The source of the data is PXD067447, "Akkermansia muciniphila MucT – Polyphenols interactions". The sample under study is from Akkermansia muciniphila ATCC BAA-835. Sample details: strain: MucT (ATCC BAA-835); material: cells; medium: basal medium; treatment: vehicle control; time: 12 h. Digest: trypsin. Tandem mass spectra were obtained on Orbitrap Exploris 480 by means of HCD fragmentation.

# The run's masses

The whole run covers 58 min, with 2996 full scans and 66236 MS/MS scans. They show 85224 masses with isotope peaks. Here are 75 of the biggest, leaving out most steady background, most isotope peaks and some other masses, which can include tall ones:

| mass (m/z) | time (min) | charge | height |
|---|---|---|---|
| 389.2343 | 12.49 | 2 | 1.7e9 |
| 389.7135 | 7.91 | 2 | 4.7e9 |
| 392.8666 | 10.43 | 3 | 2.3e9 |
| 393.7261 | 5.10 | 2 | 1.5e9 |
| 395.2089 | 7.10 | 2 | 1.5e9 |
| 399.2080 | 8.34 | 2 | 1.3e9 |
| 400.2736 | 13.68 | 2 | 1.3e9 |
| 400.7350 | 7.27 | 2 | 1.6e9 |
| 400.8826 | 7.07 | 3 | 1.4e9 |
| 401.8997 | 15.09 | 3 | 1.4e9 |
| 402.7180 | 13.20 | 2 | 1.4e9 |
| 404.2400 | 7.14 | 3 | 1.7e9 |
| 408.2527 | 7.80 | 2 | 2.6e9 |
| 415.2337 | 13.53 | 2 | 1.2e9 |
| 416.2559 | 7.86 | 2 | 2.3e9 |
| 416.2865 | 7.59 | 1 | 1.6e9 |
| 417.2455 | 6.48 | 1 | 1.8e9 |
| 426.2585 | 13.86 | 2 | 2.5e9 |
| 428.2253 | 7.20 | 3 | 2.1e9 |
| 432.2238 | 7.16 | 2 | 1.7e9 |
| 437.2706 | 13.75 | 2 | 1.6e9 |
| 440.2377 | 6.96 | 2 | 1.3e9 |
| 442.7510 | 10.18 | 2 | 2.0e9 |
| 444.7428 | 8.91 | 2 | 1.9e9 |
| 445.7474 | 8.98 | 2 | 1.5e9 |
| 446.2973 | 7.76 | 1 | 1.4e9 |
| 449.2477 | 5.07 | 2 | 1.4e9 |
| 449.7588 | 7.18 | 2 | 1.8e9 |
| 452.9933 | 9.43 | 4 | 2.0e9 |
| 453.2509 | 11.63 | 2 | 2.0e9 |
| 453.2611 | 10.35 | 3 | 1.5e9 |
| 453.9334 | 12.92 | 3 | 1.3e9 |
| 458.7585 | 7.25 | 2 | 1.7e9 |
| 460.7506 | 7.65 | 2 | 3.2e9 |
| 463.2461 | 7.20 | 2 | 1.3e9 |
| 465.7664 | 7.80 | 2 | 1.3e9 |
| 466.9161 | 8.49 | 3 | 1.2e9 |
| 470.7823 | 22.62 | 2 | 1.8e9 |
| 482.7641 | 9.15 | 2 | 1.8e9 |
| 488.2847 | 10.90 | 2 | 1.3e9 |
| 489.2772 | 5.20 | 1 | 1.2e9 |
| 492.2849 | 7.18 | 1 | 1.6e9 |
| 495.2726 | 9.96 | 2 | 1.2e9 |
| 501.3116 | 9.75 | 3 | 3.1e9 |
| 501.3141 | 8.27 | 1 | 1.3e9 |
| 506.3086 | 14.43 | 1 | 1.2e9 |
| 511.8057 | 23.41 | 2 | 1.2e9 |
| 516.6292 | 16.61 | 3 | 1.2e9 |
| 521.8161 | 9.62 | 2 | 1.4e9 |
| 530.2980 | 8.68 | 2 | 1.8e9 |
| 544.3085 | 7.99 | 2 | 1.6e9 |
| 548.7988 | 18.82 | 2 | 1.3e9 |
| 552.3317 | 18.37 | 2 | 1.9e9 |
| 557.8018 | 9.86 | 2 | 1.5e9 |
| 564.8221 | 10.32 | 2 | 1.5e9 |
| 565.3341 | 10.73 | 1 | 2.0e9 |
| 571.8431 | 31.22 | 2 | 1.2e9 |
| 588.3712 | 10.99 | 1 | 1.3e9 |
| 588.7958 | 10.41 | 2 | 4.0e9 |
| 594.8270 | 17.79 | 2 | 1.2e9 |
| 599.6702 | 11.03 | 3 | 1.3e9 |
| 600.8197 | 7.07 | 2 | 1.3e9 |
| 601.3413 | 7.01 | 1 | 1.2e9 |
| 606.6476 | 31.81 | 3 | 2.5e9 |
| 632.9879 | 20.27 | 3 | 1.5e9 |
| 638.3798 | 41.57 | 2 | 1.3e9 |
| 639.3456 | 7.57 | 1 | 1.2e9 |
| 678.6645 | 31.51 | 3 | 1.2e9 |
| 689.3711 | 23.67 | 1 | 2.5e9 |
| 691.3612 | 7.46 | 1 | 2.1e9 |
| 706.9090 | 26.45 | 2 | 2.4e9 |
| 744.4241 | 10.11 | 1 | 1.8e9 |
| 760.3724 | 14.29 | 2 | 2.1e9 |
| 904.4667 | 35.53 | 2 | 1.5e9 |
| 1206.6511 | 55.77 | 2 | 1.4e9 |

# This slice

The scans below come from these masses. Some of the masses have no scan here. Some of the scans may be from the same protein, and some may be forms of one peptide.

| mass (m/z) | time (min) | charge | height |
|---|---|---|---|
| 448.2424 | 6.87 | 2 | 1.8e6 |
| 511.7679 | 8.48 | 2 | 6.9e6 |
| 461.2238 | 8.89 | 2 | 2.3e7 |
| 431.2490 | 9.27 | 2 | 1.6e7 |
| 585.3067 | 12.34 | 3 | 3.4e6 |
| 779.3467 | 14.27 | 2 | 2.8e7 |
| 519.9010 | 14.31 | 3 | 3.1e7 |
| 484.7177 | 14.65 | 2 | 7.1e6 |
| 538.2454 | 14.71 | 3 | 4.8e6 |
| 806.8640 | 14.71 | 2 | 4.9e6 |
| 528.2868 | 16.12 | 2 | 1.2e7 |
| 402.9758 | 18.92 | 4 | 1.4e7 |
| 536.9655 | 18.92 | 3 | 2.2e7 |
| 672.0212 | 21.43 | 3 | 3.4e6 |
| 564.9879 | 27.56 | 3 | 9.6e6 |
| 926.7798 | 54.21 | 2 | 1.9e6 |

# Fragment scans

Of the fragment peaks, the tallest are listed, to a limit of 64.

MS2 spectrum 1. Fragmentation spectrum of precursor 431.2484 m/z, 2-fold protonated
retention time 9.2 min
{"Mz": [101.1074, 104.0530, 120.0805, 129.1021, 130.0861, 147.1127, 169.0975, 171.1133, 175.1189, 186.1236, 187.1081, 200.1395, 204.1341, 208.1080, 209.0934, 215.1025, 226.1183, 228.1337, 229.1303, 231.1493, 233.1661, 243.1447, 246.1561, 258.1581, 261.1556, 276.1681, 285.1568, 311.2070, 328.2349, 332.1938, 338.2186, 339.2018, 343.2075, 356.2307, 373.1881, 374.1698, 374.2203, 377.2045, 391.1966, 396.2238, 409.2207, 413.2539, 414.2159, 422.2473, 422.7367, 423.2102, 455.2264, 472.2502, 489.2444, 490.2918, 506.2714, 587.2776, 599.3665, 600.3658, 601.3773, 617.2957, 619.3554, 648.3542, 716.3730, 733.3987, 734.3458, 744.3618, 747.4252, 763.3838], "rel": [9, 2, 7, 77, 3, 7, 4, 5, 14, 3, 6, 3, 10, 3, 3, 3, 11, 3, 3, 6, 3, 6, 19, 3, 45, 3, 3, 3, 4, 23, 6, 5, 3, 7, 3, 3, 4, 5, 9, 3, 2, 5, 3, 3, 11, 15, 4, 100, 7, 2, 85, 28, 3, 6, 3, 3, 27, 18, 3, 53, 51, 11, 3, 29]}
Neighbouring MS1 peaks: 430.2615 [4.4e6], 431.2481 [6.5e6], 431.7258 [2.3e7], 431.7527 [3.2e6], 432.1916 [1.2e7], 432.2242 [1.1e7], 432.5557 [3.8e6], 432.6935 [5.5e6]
Fragment ions:
mz,ion
175.12,y1+ +R
246.16,y2+ +A
409.22,y3+ +Y
506.27,y4+ +P
619.36,y5+ +I
733.40,y6+ +N
243.14,b2+ +KN
356.23,b3+ +I
229.13,y2-NH3+
489.24,y4-NH3+
716.37,y6-NH3+
226.12,b2-NH3+
338.22,b3-H2O+
339.20,b3-NH3+
101.11,a1+
328.23,a3+
422.25,p-H2O++
422.74,p-NH3++
Peptide matches:
- KNIPYAR [probable]
From: Phosphoenolpyruvate-protein phosphotransferase (Amuc_1756, B2UML8)
Another precursor seems to contribute: KFDPEAR, 2+, precursor 431.73. Ions: b2+ 276.17, b3+ 391.20, y4+ 472.25, y5+ 587.28, b5+ 617.30, y6+ 734.35

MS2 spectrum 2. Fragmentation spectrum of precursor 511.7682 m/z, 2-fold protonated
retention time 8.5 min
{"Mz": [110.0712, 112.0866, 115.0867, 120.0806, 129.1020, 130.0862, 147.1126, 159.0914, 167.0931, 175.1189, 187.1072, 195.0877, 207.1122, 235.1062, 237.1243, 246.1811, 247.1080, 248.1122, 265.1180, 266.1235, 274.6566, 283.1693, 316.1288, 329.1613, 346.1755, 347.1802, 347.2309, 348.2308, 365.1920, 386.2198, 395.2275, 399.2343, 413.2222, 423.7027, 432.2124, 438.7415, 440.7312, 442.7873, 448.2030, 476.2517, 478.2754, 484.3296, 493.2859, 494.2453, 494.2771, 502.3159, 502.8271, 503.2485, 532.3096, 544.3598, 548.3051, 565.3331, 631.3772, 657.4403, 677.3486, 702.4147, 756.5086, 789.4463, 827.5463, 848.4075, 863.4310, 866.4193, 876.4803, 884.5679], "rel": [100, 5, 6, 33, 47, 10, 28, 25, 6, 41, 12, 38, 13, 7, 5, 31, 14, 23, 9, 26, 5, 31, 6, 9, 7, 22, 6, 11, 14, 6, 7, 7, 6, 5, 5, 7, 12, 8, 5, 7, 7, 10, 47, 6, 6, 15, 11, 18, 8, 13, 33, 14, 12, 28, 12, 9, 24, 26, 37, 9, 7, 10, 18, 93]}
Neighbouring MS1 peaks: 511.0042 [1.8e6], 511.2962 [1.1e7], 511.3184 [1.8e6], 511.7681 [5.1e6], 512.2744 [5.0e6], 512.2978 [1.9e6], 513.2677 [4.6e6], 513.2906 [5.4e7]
Fragment ions:
mz,ion
175.12,y1+ +R
565.33,y4+ +PHR
283.17,y4++
440.73,y6++ +WE
476.25,y7++ +A
329.16,b3+ +AAW
848.41,b7+
548.31,y4-NH3+
274.66,y4-NH3++
677.35,y5-NH3+
863.43,y6-NH3+
432.21,y6-NH3++
115.09,a2+
503.25,p-NH3++
110.07,Imm-H
112.09,Imm-R-NH3
159.09,Imm-W
Peptide matches:
- AAWEPHRR [confident]
From: Hydrolase of the alpha/beta superfamily (Amuc_0482, B2UNV0)

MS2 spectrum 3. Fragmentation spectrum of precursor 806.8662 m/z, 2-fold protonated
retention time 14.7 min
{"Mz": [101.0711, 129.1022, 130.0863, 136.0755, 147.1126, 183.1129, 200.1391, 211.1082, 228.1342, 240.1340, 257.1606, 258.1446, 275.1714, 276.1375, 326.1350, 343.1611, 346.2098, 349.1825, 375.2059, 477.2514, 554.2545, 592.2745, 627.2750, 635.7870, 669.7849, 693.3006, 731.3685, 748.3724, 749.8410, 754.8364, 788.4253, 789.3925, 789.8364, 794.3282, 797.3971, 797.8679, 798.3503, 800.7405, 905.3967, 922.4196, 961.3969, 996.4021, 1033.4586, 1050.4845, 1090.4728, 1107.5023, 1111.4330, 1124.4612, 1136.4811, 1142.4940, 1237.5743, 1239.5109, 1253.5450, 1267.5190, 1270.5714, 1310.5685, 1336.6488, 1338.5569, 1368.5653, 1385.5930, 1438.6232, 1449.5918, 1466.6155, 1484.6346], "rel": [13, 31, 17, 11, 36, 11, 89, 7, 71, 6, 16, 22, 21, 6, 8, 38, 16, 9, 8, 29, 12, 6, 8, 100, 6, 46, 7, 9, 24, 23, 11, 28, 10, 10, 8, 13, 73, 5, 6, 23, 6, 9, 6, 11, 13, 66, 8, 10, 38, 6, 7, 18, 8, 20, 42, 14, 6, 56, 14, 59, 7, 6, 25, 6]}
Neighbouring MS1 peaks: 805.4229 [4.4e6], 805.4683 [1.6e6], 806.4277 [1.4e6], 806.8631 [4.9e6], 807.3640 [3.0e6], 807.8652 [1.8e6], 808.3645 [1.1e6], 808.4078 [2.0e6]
Fragment ions:
mz,ion
147.11,y1+ +K
275.17,y2+ +Q
346.21,y3+ +A
477.25,y4+ +M
592.27,y5+ +D
748.37,y6+ +R
922.42,y7+ +C[Propionamide]
1050.48,y8+ +Q
1107.50,y9+ +G
554.25,y9++
1270.57,y10+ +Y
635.79,y10++
1385.59,y11+ +D
693.30,y11++
749.84,y12++ +L
228.13,b2+ +NL
343.16,b3+ +D
1136.48,b9+
1267.52,b10+ +M
1338.56,b11+ +A
669.78,b11++
1466.62,b12+ +Q
129.10,y1-H2O+
130.09,y1-NH3+
257.16,y2-H2O+
258.14,y2-NH3+
905.40,y7-NH3+
1033.46,y8-NH3+
1090.47,y9-NH3+
1253.55,y10-NH3+
627.28,y10-NH3++
1368.57,y11-NH3+
211.11,b2-NH3+
326.14,b3-NH3+
1449.59,b12-NH3+
200.14,a2+
1310.57,a11+
1438.62,a12+
798.35,p-NH3++
101.07,Imm-Q
136.08,Imm-Y
Peptide matches:
- NLDYGQC[Propionamide]RDMAQK [likely]
From: Phosphoenolpyruvate-protein phosphotransferase (Amuc_1756, B2UML8), if the peptide is right

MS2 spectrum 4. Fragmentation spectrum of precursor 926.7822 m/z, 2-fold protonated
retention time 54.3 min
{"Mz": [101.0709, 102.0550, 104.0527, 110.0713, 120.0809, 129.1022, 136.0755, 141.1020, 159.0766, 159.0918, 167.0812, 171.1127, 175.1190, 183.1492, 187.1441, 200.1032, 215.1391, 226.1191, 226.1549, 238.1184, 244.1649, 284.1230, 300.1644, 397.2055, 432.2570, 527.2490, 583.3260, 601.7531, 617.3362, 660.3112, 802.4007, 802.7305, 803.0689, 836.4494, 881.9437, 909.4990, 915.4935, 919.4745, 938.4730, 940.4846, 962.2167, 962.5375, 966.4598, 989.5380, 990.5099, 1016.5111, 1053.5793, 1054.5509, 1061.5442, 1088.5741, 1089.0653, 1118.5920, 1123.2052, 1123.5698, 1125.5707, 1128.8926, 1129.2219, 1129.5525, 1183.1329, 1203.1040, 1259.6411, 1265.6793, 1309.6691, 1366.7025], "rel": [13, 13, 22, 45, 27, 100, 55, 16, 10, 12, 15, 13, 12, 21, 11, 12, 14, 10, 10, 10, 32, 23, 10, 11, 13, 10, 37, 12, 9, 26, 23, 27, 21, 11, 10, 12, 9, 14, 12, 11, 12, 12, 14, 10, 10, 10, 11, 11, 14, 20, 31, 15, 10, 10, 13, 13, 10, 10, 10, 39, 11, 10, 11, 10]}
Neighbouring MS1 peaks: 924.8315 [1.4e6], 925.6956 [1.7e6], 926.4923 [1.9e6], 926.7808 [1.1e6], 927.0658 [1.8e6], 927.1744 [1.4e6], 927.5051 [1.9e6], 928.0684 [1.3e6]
Fragment ions: no assignments
Peptide matches: unidentified

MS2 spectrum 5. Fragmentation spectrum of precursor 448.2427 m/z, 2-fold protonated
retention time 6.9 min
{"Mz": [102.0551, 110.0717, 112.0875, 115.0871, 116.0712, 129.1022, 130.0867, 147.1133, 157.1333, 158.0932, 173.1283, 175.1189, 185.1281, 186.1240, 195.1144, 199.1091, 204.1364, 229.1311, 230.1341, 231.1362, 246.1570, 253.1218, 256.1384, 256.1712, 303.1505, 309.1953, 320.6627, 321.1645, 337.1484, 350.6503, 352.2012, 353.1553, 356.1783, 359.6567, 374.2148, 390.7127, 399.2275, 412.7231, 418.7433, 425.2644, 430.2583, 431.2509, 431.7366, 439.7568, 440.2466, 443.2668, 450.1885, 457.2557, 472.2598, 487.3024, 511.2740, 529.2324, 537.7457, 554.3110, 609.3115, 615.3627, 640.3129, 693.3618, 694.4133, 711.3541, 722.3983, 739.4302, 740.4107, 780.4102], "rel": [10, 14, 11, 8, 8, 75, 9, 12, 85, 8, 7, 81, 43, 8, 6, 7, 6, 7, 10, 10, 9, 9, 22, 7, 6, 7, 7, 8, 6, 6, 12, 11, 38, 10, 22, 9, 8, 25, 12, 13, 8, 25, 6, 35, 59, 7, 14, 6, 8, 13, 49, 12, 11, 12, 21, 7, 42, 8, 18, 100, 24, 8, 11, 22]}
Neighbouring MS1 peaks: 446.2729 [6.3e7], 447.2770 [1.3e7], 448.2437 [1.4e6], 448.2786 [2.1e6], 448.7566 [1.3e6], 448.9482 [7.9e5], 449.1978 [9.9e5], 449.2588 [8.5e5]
Fragment ions:
mz,ion
175.12,y1+ +R
246.16,y2+ +A
374.21,y3+ +Q
511.27,y4+ +H
256.14,y4++
640.31,y5+ +E
320.66,y5++
711.35,y6+ +A
356.18,y6++
412.72,y7++ +L
185.13,b2+ +AL
158.09,y1-NH3+
229.13,y2-NH3+
157.13,a2+
102.06,Imm-E
110.07,Imm-H
112.09,Imm-R-NH3
Peptide matches:
- ALAEHQAR [confident]
From: Hydrogenase maturation protease (Amuc_2131, B2UPR2)

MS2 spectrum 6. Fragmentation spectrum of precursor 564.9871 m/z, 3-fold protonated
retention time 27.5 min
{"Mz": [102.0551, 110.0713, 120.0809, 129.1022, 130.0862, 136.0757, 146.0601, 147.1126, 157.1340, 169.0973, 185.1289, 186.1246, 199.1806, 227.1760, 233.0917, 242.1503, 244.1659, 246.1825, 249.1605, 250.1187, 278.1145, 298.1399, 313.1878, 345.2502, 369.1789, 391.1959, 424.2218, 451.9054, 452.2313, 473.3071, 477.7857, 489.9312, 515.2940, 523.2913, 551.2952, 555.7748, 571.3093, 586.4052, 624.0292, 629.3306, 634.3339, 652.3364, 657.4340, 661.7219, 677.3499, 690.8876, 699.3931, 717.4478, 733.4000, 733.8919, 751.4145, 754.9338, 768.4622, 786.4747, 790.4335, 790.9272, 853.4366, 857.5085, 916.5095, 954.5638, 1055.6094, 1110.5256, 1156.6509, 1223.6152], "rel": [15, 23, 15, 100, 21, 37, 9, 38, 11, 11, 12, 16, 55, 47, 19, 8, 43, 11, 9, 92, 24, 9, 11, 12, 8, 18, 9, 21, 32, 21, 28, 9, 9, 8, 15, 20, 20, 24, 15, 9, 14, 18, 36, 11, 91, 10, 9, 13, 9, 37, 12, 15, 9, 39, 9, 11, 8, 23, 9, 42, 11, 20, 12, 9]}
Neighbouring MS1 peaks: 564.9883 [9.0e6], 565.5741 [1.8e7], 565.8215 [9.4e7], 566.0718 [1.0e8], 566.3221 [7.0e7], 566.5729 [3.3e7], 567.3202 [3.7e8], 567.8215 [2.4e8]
Fragment ions:
mz,ion
147.11,y1+ +K
244.17,y2+ +P
571.31,y10++
677.35,y12++ +PD
451.91,y12+++
733.89,y13++ +L
790.43,y14++ +L
227.18,b2+ +LL
129.10,y1-H2O+
130.09,y1-NH3+
199.18,a2+
110.07,Imm-H
120.08,Imm-F
Peptide matches:
- LLLPDHFRSDLAAPK [probable]
From: Hydrolase of the alpha/beta superfamily (Amuc_0482, B2UNV0)
Another precursor seems to contribute: NYLAGKLTDKTTPAEALQVVK, 4+, precursor 565.82. Ions: y2+ 246.18, b2+ 278.11, y3+ 345.25, b3+ 391.20, y4+ 473.31, y6+ 657.43, y7+ 786.47, y8+ 857.51, y9+ 954.56, y10+ 1055.61, y11+ 1156.65

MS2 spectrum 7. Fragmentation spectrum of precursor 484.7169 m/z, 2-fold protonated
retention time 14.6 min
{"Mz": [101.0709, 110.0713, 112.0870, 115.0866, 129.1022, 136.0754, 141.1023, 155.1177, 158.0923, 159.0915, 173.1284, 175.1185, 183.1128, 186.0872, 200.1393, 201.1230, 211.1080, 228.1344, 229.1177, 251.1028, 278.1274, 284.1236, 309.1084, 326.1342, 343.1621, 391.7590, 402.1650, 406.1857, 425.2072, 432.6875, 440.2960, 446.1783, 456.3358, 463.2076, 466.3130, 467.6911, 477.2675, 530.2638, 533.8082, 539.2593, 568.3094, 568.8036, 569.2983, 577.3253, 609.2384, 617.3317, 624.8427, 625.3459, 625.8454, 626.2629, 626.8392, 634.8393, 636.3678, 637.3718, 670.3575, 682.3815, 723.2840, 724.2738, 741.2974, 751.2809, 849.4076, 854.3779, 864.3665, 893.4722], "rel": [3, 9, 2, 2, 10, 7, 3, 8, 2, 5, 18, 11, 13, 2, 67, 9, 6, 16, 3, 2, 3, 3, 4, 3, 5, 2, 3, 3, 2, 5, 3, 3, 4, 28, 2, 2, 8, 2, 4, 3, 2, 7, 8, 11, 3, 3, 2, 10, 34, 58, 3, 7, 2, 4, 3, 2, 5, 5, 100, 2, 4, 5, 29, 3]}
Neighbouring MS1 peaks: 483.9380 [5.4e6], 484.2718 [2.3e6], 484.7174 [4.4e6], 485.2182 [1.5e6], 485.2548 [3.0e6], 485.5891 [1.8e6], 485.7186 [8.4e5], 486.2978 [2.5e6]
Fragment ions:
mz,ion
175.12,y1+ +R
278.13,y2+ +C
406.19,y3+ +Q
463.21,y4+ +G
741.30,y6+ +DY
854.38,y7+ +L
228.13,b2+ +NL
343.16,b3+ +D
158.09,y1-NH3+
446.18,y4-NH3+
609.24,y5-NH3+
723.28,y6-H2O+
724.27,y6-NH3+
211.11,b2-NH3+
326.13,b3-NH3+
200.14,a2+
186.09,int. GQ
201.12,int. LD-CO
229.12,int. LD
101.07,Imm-Q
112.09,Imm-R-NH3
136.08,Imm-Y
Peptide matches:
- NLDYGQCR [confident]
From: Phosphoenolpyruvate-protein phosphotransferase (Amuc_1756, B2UML8)

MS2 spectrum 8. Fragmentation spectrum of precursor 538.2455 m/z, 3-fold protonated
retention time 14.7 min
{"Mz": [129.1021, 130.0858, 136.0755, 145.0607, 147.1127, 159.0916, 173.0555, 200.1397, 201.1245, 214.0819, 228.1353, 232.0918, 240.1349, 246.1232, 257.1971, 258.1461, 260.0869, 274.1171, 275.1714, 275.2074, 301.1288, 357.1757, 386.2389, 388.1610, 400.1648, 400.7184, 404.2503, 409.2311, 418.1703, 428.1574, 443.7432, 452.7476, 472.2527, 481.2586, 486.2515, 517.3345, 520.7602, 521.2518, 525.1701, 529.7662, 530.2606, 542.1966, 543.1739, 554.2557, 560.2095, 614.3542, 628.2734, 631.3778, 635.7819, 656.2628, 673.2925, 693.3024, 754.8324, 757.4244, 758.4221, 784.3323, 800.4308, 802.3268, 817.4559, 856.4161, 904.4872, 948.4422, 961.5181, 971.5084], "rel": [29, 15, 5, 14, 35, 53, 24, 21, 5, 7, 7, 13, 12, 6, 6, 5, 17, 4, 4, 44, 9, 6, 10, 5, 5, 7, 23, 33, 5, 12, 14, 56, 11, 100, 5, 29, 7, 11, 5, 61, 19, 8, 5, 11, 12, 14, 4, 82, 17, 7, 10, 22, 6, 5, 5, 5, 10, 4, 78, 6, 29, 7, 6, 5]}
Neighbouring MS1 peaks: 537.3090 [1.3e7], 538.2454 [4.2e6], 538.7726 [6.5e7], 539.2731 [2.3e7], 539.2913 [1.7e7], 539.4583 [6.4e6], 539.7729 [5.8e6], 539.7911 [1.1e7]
Fragment ions:
mz,ion
147.11,y1+ +K
275.17,y2+ +Q
554.26,y9++
635.78,y10++ +Y
693.30,y11++ +D
228.14,b2+ +NL
129.10,y1-H2O+
130.09,y1-NH3+
258.15,y2-NH3+
673.29,b6-H2O+
200.14,a2+
136.08,Imm-Y
Peptide matches:
- NLDYGQC[Propionamide]RDMAQK [unlikely]
From: Phosphoenolpyruvate-protein phosphotransferase (Amuc_1756, B2UML8), if the peptide is right

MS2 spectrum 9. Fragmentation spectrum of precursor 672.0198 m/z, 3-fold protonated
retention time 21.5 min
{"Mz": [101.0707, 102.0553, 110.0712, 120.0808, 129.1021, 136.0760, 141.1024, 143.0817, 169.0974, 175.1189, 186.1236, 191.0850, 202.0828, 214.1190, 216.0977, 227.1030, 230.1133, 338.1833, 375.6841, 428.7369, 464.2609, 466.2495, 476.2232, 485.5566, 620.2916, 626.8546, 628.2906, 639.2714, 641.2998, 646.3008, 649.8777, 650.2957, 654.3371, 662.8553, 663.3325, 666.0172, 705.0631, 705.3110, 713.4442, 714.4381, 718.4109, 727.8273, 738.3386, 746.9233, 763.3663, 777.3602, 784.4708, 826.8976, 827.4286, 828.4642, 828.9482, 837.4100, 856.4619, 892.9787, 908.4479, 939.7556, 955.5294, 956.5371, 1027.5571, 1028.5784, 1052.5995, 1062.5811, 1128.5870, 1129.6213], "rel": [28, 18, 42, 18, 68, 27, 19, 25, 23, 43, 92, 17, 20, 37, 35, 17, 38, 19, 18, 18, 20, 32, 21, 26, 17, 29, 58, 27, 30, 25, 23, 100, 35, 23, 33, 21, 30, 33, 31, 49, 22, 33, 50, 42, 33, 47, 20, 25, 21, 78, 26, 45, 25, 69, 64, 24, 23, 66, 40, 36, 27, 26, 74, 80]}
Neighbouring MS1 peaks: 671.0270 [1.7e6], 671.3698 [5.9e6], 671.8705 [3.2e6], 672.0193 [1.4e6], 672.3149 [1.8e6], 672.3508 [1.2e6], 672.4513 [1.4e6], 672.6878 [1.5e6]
Fragment ions:
mz,ion
175.12,y1+ +R
649.88,y12++
718.41,y13++ +H
746.92,y14++ +G
828.46,y15++ +Y
892.98,y16++ +E
230.11,b2+ +TQ
666.02,p-H2O+++
101.07,Imm-Q
102.06,Imm-E
110.07,Imm-H
136.08,Imm-Y
Peptide matches:
- TQEYGHSVSILGSRPLNR [probable]
From: NAD/NADP octopine/nopaline dehydrogenase (Amuc_1748, B2UML0)

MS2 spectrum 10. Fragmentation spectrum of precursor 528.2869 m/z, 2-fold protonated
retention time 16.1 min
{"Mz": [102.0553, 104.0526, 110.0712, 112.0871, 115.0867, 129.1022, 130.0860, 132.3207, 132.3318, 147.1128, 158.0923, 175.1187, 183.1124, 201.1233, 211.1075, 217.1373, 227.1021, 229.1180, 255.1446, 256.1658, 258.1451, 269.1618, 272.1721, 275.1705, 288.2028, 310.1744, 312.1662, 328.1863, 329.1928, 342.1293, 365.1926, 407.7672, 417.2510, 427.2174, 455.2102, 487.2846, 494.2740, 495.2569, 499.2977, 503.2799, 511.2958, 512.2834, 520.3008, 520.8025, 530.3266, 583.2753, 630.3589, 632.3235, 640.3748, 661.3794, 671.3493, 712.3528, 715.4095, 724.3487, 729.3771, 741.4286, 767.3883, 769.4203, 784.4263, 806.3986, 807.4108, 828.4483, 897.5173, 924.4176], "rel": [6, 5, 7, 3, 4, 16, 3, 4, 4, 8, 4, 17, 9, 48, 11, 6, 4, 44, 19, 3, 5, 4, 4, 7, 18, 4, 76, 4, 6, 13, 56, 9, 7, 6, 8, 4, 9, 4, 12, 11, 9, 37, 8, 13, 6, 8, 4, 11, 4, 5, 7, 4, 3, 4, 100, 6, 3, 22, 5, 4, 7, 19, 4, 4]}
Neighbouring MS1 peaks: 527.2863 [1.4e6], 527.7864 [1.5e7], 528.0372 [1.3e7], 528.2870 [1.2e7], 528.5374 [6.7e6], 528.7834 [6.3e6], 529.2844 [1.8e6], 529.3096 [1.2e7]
Fragment ions: no assignments
Peptide matches: no reliable match

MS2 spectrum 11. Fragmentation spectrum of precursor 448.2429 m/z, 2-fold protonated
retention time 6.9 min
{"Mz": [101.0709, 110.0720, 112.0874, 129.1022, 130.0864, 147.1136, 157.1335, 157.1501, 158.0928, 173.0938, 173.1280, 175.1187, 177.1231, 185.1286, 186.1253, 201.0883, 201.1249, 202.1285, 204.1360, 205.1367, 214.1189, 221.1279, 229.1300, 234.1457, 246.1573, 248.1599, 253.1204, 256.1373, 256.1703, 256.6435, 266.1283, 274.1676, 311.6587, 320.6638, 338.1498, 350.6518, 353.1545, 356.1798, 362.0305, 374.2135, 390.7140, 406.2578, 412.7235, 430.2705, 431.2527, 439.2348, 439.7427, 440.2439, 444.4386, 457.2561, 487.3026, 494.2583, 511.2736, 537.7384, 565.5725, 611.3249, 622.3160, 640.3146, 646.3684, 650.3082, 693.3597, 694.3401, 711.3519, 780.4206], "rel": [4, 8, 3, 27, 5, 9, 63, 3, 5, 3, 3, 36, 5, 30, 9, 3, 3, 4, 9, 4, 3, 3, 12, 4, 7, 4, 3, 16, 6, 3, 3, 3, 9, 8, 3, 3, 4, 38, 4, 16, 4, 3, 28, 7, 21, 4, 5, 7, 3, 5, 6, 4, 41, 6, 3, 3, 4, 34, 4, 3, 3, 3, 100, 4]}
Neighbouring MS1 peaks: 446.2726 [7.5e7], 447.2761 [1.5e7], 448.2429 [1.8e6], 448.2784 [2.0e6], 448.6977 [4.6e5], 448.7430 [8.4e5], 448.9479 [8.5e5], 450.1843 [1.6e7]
Same precursor as scan 5 and at about the same time. The peaks in common include scan 5's y3+, y4+, y4++, y5+, y5++, y6+, y6++ and y7++.
Fragment ions:
mz,ion
175.12,y1+ +R
246.16,y2+ +A
374.21,y3+ +Q
511.27,y4+ +H
256.14,y4++
640.31,y5+ +E
320.66,y5++
711.35,y6+ +A
356.18,y6++
412.72,y7++ +L
185.13,b2+ +AL
158.09,y1-NH3+
229.13,y2-NH3+
311.66,y5-H2O++
157.13,a2+
439.23,p-H2O++
173.09,int. AE-CO
201.09,int. AE
101.07,Imm-Q
110.07,Imm-H
112.09,Imm-R-NH3
Peptide matches:
- ALAEHQAR [confident]
From: Hydrogenase maturation protease (Amuc_2131, B2UPR2)

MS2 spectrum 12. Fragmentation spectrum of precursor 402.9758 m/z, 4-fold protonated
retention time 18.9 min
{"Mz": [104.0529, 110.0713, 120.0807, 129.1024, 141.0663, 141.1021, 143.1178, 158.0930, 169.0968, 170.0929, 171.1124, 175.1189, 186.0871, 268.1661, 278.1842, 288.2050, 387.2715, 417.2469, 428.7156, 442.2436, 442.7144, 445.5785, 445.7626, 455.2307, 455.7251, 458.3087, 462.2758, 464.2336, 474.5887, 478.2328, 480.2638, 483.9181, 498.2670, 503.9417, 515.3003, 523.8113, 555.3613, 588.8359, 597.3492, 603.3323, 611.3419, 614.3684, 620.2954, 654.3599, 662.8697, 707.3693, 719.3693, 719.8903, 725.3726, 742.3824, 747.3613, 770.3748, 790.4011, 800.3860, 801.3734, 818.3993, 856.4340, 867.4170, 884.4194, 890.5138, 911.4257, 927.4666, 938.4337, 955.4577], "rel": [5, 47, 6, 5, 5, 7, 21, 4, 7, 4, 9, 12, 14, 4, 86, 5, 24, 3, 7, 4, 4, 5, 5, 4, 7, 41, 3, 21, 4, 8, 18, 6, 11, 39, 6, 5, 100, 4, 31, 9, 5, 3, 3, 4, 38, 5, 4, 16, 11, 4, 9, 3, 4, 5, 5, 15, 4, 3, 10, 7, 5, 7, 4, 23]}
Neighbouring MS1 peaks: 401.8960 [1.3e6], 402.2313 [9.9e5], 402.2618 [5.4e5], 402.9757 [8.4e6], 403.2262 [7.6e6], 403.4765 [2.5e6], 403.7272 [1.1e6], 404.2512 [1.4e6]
Fragment ions:
mz,ion
175.12,y1+ +R
288.21,y2+ +I
387.27,y3+ +V
458.31,y4+ +A
555.36,y5+ +P
278.18,y5++
890.51,y8+ +PTH
445.76,y8++
523.81,y9++ +R
597.35,y10++ +F
662.87,y11++ +M
442.24,y11+++
719.89,y12++ +N
480.26,y12+++
503.94,y13+++ +A
171.11,b2+ +VA
719.37,b6+
158.09,y1-NH3+
515.30,y9-NH3++
588.84,y10-NH3++
654.36,y11-NH3++
143.12,a2+
141.10,int. PA-CO
169.10,int. PA
186.09,int. AN
268.17,int. PAV
104.05,Imm-M
110.07,Imm-H
120.08,Imm-F
Peptide matches:
- VANMFRPTHPAVIR [confident]
From: Phosphoenolpyruvate-protein phosphotransferase (Amuc_1756, B2UML8)

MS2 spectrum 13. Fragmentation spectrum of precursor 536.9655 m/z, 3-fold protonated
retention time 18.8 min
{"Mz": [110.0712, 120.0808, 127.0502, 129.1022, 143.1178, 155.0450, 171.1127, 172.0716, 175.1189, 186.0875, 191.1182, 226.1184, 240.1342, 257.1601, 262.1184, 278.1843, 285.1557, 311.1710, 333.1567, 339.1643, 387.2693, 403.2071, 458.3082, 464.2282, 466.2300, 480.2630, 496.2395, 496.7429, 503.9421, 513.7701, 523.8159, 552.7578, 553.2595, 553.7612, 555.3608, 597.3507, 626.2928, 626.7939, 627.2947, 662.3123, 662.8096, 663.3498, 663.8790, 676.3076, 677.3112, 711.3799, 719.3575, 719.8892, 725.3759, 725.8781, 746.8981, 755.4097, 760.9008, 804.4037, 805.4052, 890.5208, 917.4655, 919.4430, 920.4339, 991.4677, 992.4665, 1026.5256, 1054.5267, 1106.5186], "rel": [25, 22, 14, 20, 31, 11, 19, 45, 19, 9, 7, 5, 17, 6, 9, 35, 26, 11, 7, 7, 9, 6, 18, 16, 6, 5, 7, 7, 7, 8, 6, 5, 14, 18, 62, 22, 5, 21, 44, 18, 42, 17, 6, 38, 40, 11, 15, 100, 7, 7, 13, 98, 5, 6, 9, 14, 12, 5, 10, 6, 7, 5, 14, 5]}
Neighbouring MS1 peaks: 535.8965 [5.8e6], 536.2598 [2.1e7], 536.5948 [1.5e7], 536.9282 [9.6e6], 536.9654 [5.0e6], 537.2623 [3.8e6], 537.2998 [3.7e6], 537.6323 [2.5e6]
The same neutral mass as scan 12, at another charge and at about the same time. Recurring here: that scan's y5+, y5++, y8+, y9++, y10++, y12++, y12+++ and y13+++.
Fragment ions:
mz,ion
175.12,y1+ +R
387.27,y3+ +VI
458.31,y4+ +A
555.36,y5+ +P
278.18,y5++
890.52,y8+ +PTH
523.82,y9++ +R
597.35,y10++ +F
719.89,y12++ +NM
480.26,y12+++
755.41,y13++ +A
503.94,y13+++
171.11,b2+ +VA
285.16,b3+ +N
917.47,b8+
1054.53,b9+ +H
711.38,y12-NH3++
746.90,y13-NH3++
143.12,a2+
257.16,a3+
1026.53,a9+
186.09,int. AN
110.07,Imm-H
120.08,Imm-F
Peptide matches:
- VANMFRPTHPAVIR [confident]
From: Phosphoenolpyruvate-protein phosphotransferase (Amuc_1756, B2UML8)

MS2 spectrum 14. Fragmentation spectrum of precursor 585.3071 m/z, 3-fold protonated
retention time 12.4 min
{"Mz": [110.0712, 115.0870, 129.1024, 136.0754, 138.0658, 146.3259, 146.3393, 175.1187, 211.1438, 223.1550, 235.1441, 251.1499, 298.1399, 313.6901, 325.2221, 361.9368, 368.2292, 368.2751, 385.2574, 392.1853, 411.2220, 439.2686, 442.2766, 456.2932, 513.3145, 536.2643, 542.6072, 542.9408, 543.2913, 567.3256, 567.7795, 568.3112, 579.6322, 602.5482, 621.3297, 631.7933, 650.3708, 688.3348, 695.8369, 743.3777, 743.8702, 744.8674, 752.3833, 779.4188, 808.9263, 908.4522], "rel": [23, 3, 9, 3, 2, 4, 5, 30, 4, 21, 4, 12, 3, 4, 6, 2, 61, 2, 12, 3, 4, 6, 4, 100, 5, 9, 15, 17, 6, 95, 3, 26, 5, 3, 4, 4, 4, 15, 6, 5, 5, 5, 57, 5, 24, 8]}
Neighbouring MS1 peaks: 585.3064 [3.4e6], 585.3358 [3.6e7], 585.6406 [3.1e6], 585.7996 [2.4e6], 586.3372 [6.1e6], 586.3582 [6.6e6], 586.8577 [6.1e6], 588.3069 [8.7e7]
Fragment ions:
mz,ion
695.84,y10++
752.38,y11++ +L
808.93,y12++ +I
251.15,b2+ +HI
621.33,b5+ +LQE
129.10,y1-H2O+
743.38,y11-H2O++
743.87,y11-NH3++
223.16,a2+
579.63,p-NH3+++
110.07,Imm-H
Peptide matches:
- HILQEC[Propionamide]REELERK [unlikely]
From: Phosphoenolpyruvate-protein phosphotransferase (Amuc_1756, B2UML8), if the peptide is right

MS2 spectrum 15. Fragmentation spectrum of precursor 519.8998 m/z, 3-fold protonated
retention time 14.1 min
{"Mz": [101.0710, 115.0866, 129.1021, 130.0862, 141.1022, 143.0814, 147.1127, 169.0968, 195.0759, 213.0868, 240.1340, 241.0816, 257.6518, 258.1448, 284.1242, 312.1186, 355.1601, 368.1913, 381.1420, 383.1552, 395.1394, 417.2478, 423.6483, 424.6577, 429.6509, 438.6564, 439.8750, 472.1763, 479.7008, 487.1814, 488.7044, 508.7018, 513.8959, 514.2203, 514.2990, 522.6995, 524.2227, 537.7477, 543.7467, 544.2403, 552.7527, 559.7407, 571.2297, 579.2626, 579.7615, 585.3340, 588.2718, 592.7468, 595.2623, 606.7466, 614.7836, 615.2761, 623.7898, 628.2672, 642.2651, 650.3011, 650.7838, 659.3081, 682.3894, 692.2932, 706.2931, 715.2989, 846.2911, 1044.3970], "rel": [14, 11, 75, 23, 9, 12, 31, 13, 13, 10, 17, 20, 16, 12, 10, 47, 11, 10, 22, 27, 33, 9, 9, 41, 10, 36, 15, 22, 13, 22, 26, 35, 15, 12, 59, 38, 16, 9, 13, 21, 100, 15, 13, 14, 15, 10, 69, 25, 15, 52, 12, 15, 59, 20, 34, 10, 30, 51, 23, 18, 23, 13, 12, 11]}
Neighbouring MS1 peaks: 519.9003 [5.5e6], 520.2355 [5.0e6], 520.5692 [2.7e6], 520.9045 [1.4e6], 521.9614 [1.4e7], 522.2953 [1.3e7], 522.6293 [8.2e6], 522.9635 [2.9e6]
Fragment ions:
mz,ion
147.11,y1+ +K
606.75,b10++
642.27,b11++ +A
706.29,b12++ +Q
129.10,y1-H2O+
130.09,y1-NH3+
258.14,y2-NH3+
524.22,b9-H2O++
513.90,p-H2O+++
514.22,p-NH3+++
101.07,Imm-Q
Peptide matches:
- NLDYGQCRDM[Oxidation]AQK [probable]
From: Phosphoenolpyruvate-protein phosphotransferase (Amuc_1756, B2UML8)

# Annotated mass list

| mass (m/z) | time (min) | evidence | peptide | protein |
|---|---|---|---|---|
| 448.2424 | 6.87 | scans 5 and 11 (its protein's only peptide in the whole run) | ALAEHQAR | Hydrogenase maturation protease (B2UPR2) (rests on one peptide) |
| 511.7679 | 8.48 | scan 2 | AAWEPHRR | Hydrolase of the alpha/beta superfamily (B2UNV0) |
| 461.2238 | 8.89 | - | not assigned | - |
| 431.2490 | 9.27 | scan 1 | KNIPYAR | Phosphoenolpyruvate-protein phosphotransferase (B2UML8) |
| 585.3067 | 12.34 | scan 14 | HILQEC[Propionamide]REELERK (only a guess) | Phosphoenolpyruvate-protein phosphotransferase (B2UML8), if the peptide is right |
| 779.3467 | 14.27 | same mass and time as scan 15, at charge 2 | NLDYGQCRDM[Oxidation]AQK | Phosphoenolpyruvate-protein phosphotransferase (B2UML8) |
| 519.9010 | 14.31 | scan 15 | NLDYGQCRDM[Oxidation]AQK | Phosphoenolpyruvate-protein phosphotransferase (B2UML8) |
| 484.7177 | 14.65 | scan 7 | NLDYGQCR | Phosphoenolpyruvate-protein phosphotransferase (B2UML8) |
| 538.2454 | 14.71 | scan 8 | NLDYGQC[Propionamide]RDMAQK (only a guess) | Phosphoenolpyruvate-protein phosphotransferase (B2UML8), if the peptide is right |
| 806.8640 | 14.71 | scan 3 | NLDYGQC[Propionamide]RDMAQK (uncertain) | Phosphoenolpyruvate-protein phosphotransferase (B2UML8), if the peptide is right |
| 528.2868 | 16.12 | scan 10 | not assigned | - |
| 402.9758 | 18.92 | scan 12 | VANMFRPTHPAVIR | Phosphoenolpyruvate-protein phosphotransferase (B2UML8) |
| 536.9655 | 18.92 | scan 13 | VANMFRPTHPAVIR | Phosphoenolpyruvate-protein phosphotransferase (B2UML8) |
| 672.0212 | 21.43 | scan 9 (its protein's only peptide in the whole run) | TQEYGHSVSILGSRPLNR | NAD/NADP octopine/nopaline dehydrogenase (B2UML0) (rests on one peptide) |
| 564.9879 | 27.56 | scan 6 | LLLPDHFRSDLAAPK | Hydrolase of the alpha/beta superfamily (B2UNV0) |
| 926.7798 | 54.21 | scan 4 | not assigned | - |

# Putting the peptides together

- Scans 1, 7, 12, 13 and 15: 4 peptides of Phosphoenolpyruvate-protein phosphotransferase (Amuc_1756, B2UML8). These scans cover residues 430-436, 484-497 and 553-565 of its 592 residues. Scans 3, 8 and 14 may belong here too.
- Scans 2 and 6: 2 peptides of Hydrolase of the alpha/beta superfamily (Amuc_0482, B2UNV0). These scans cover residues 54-61 and 197-211 of its 272 residues.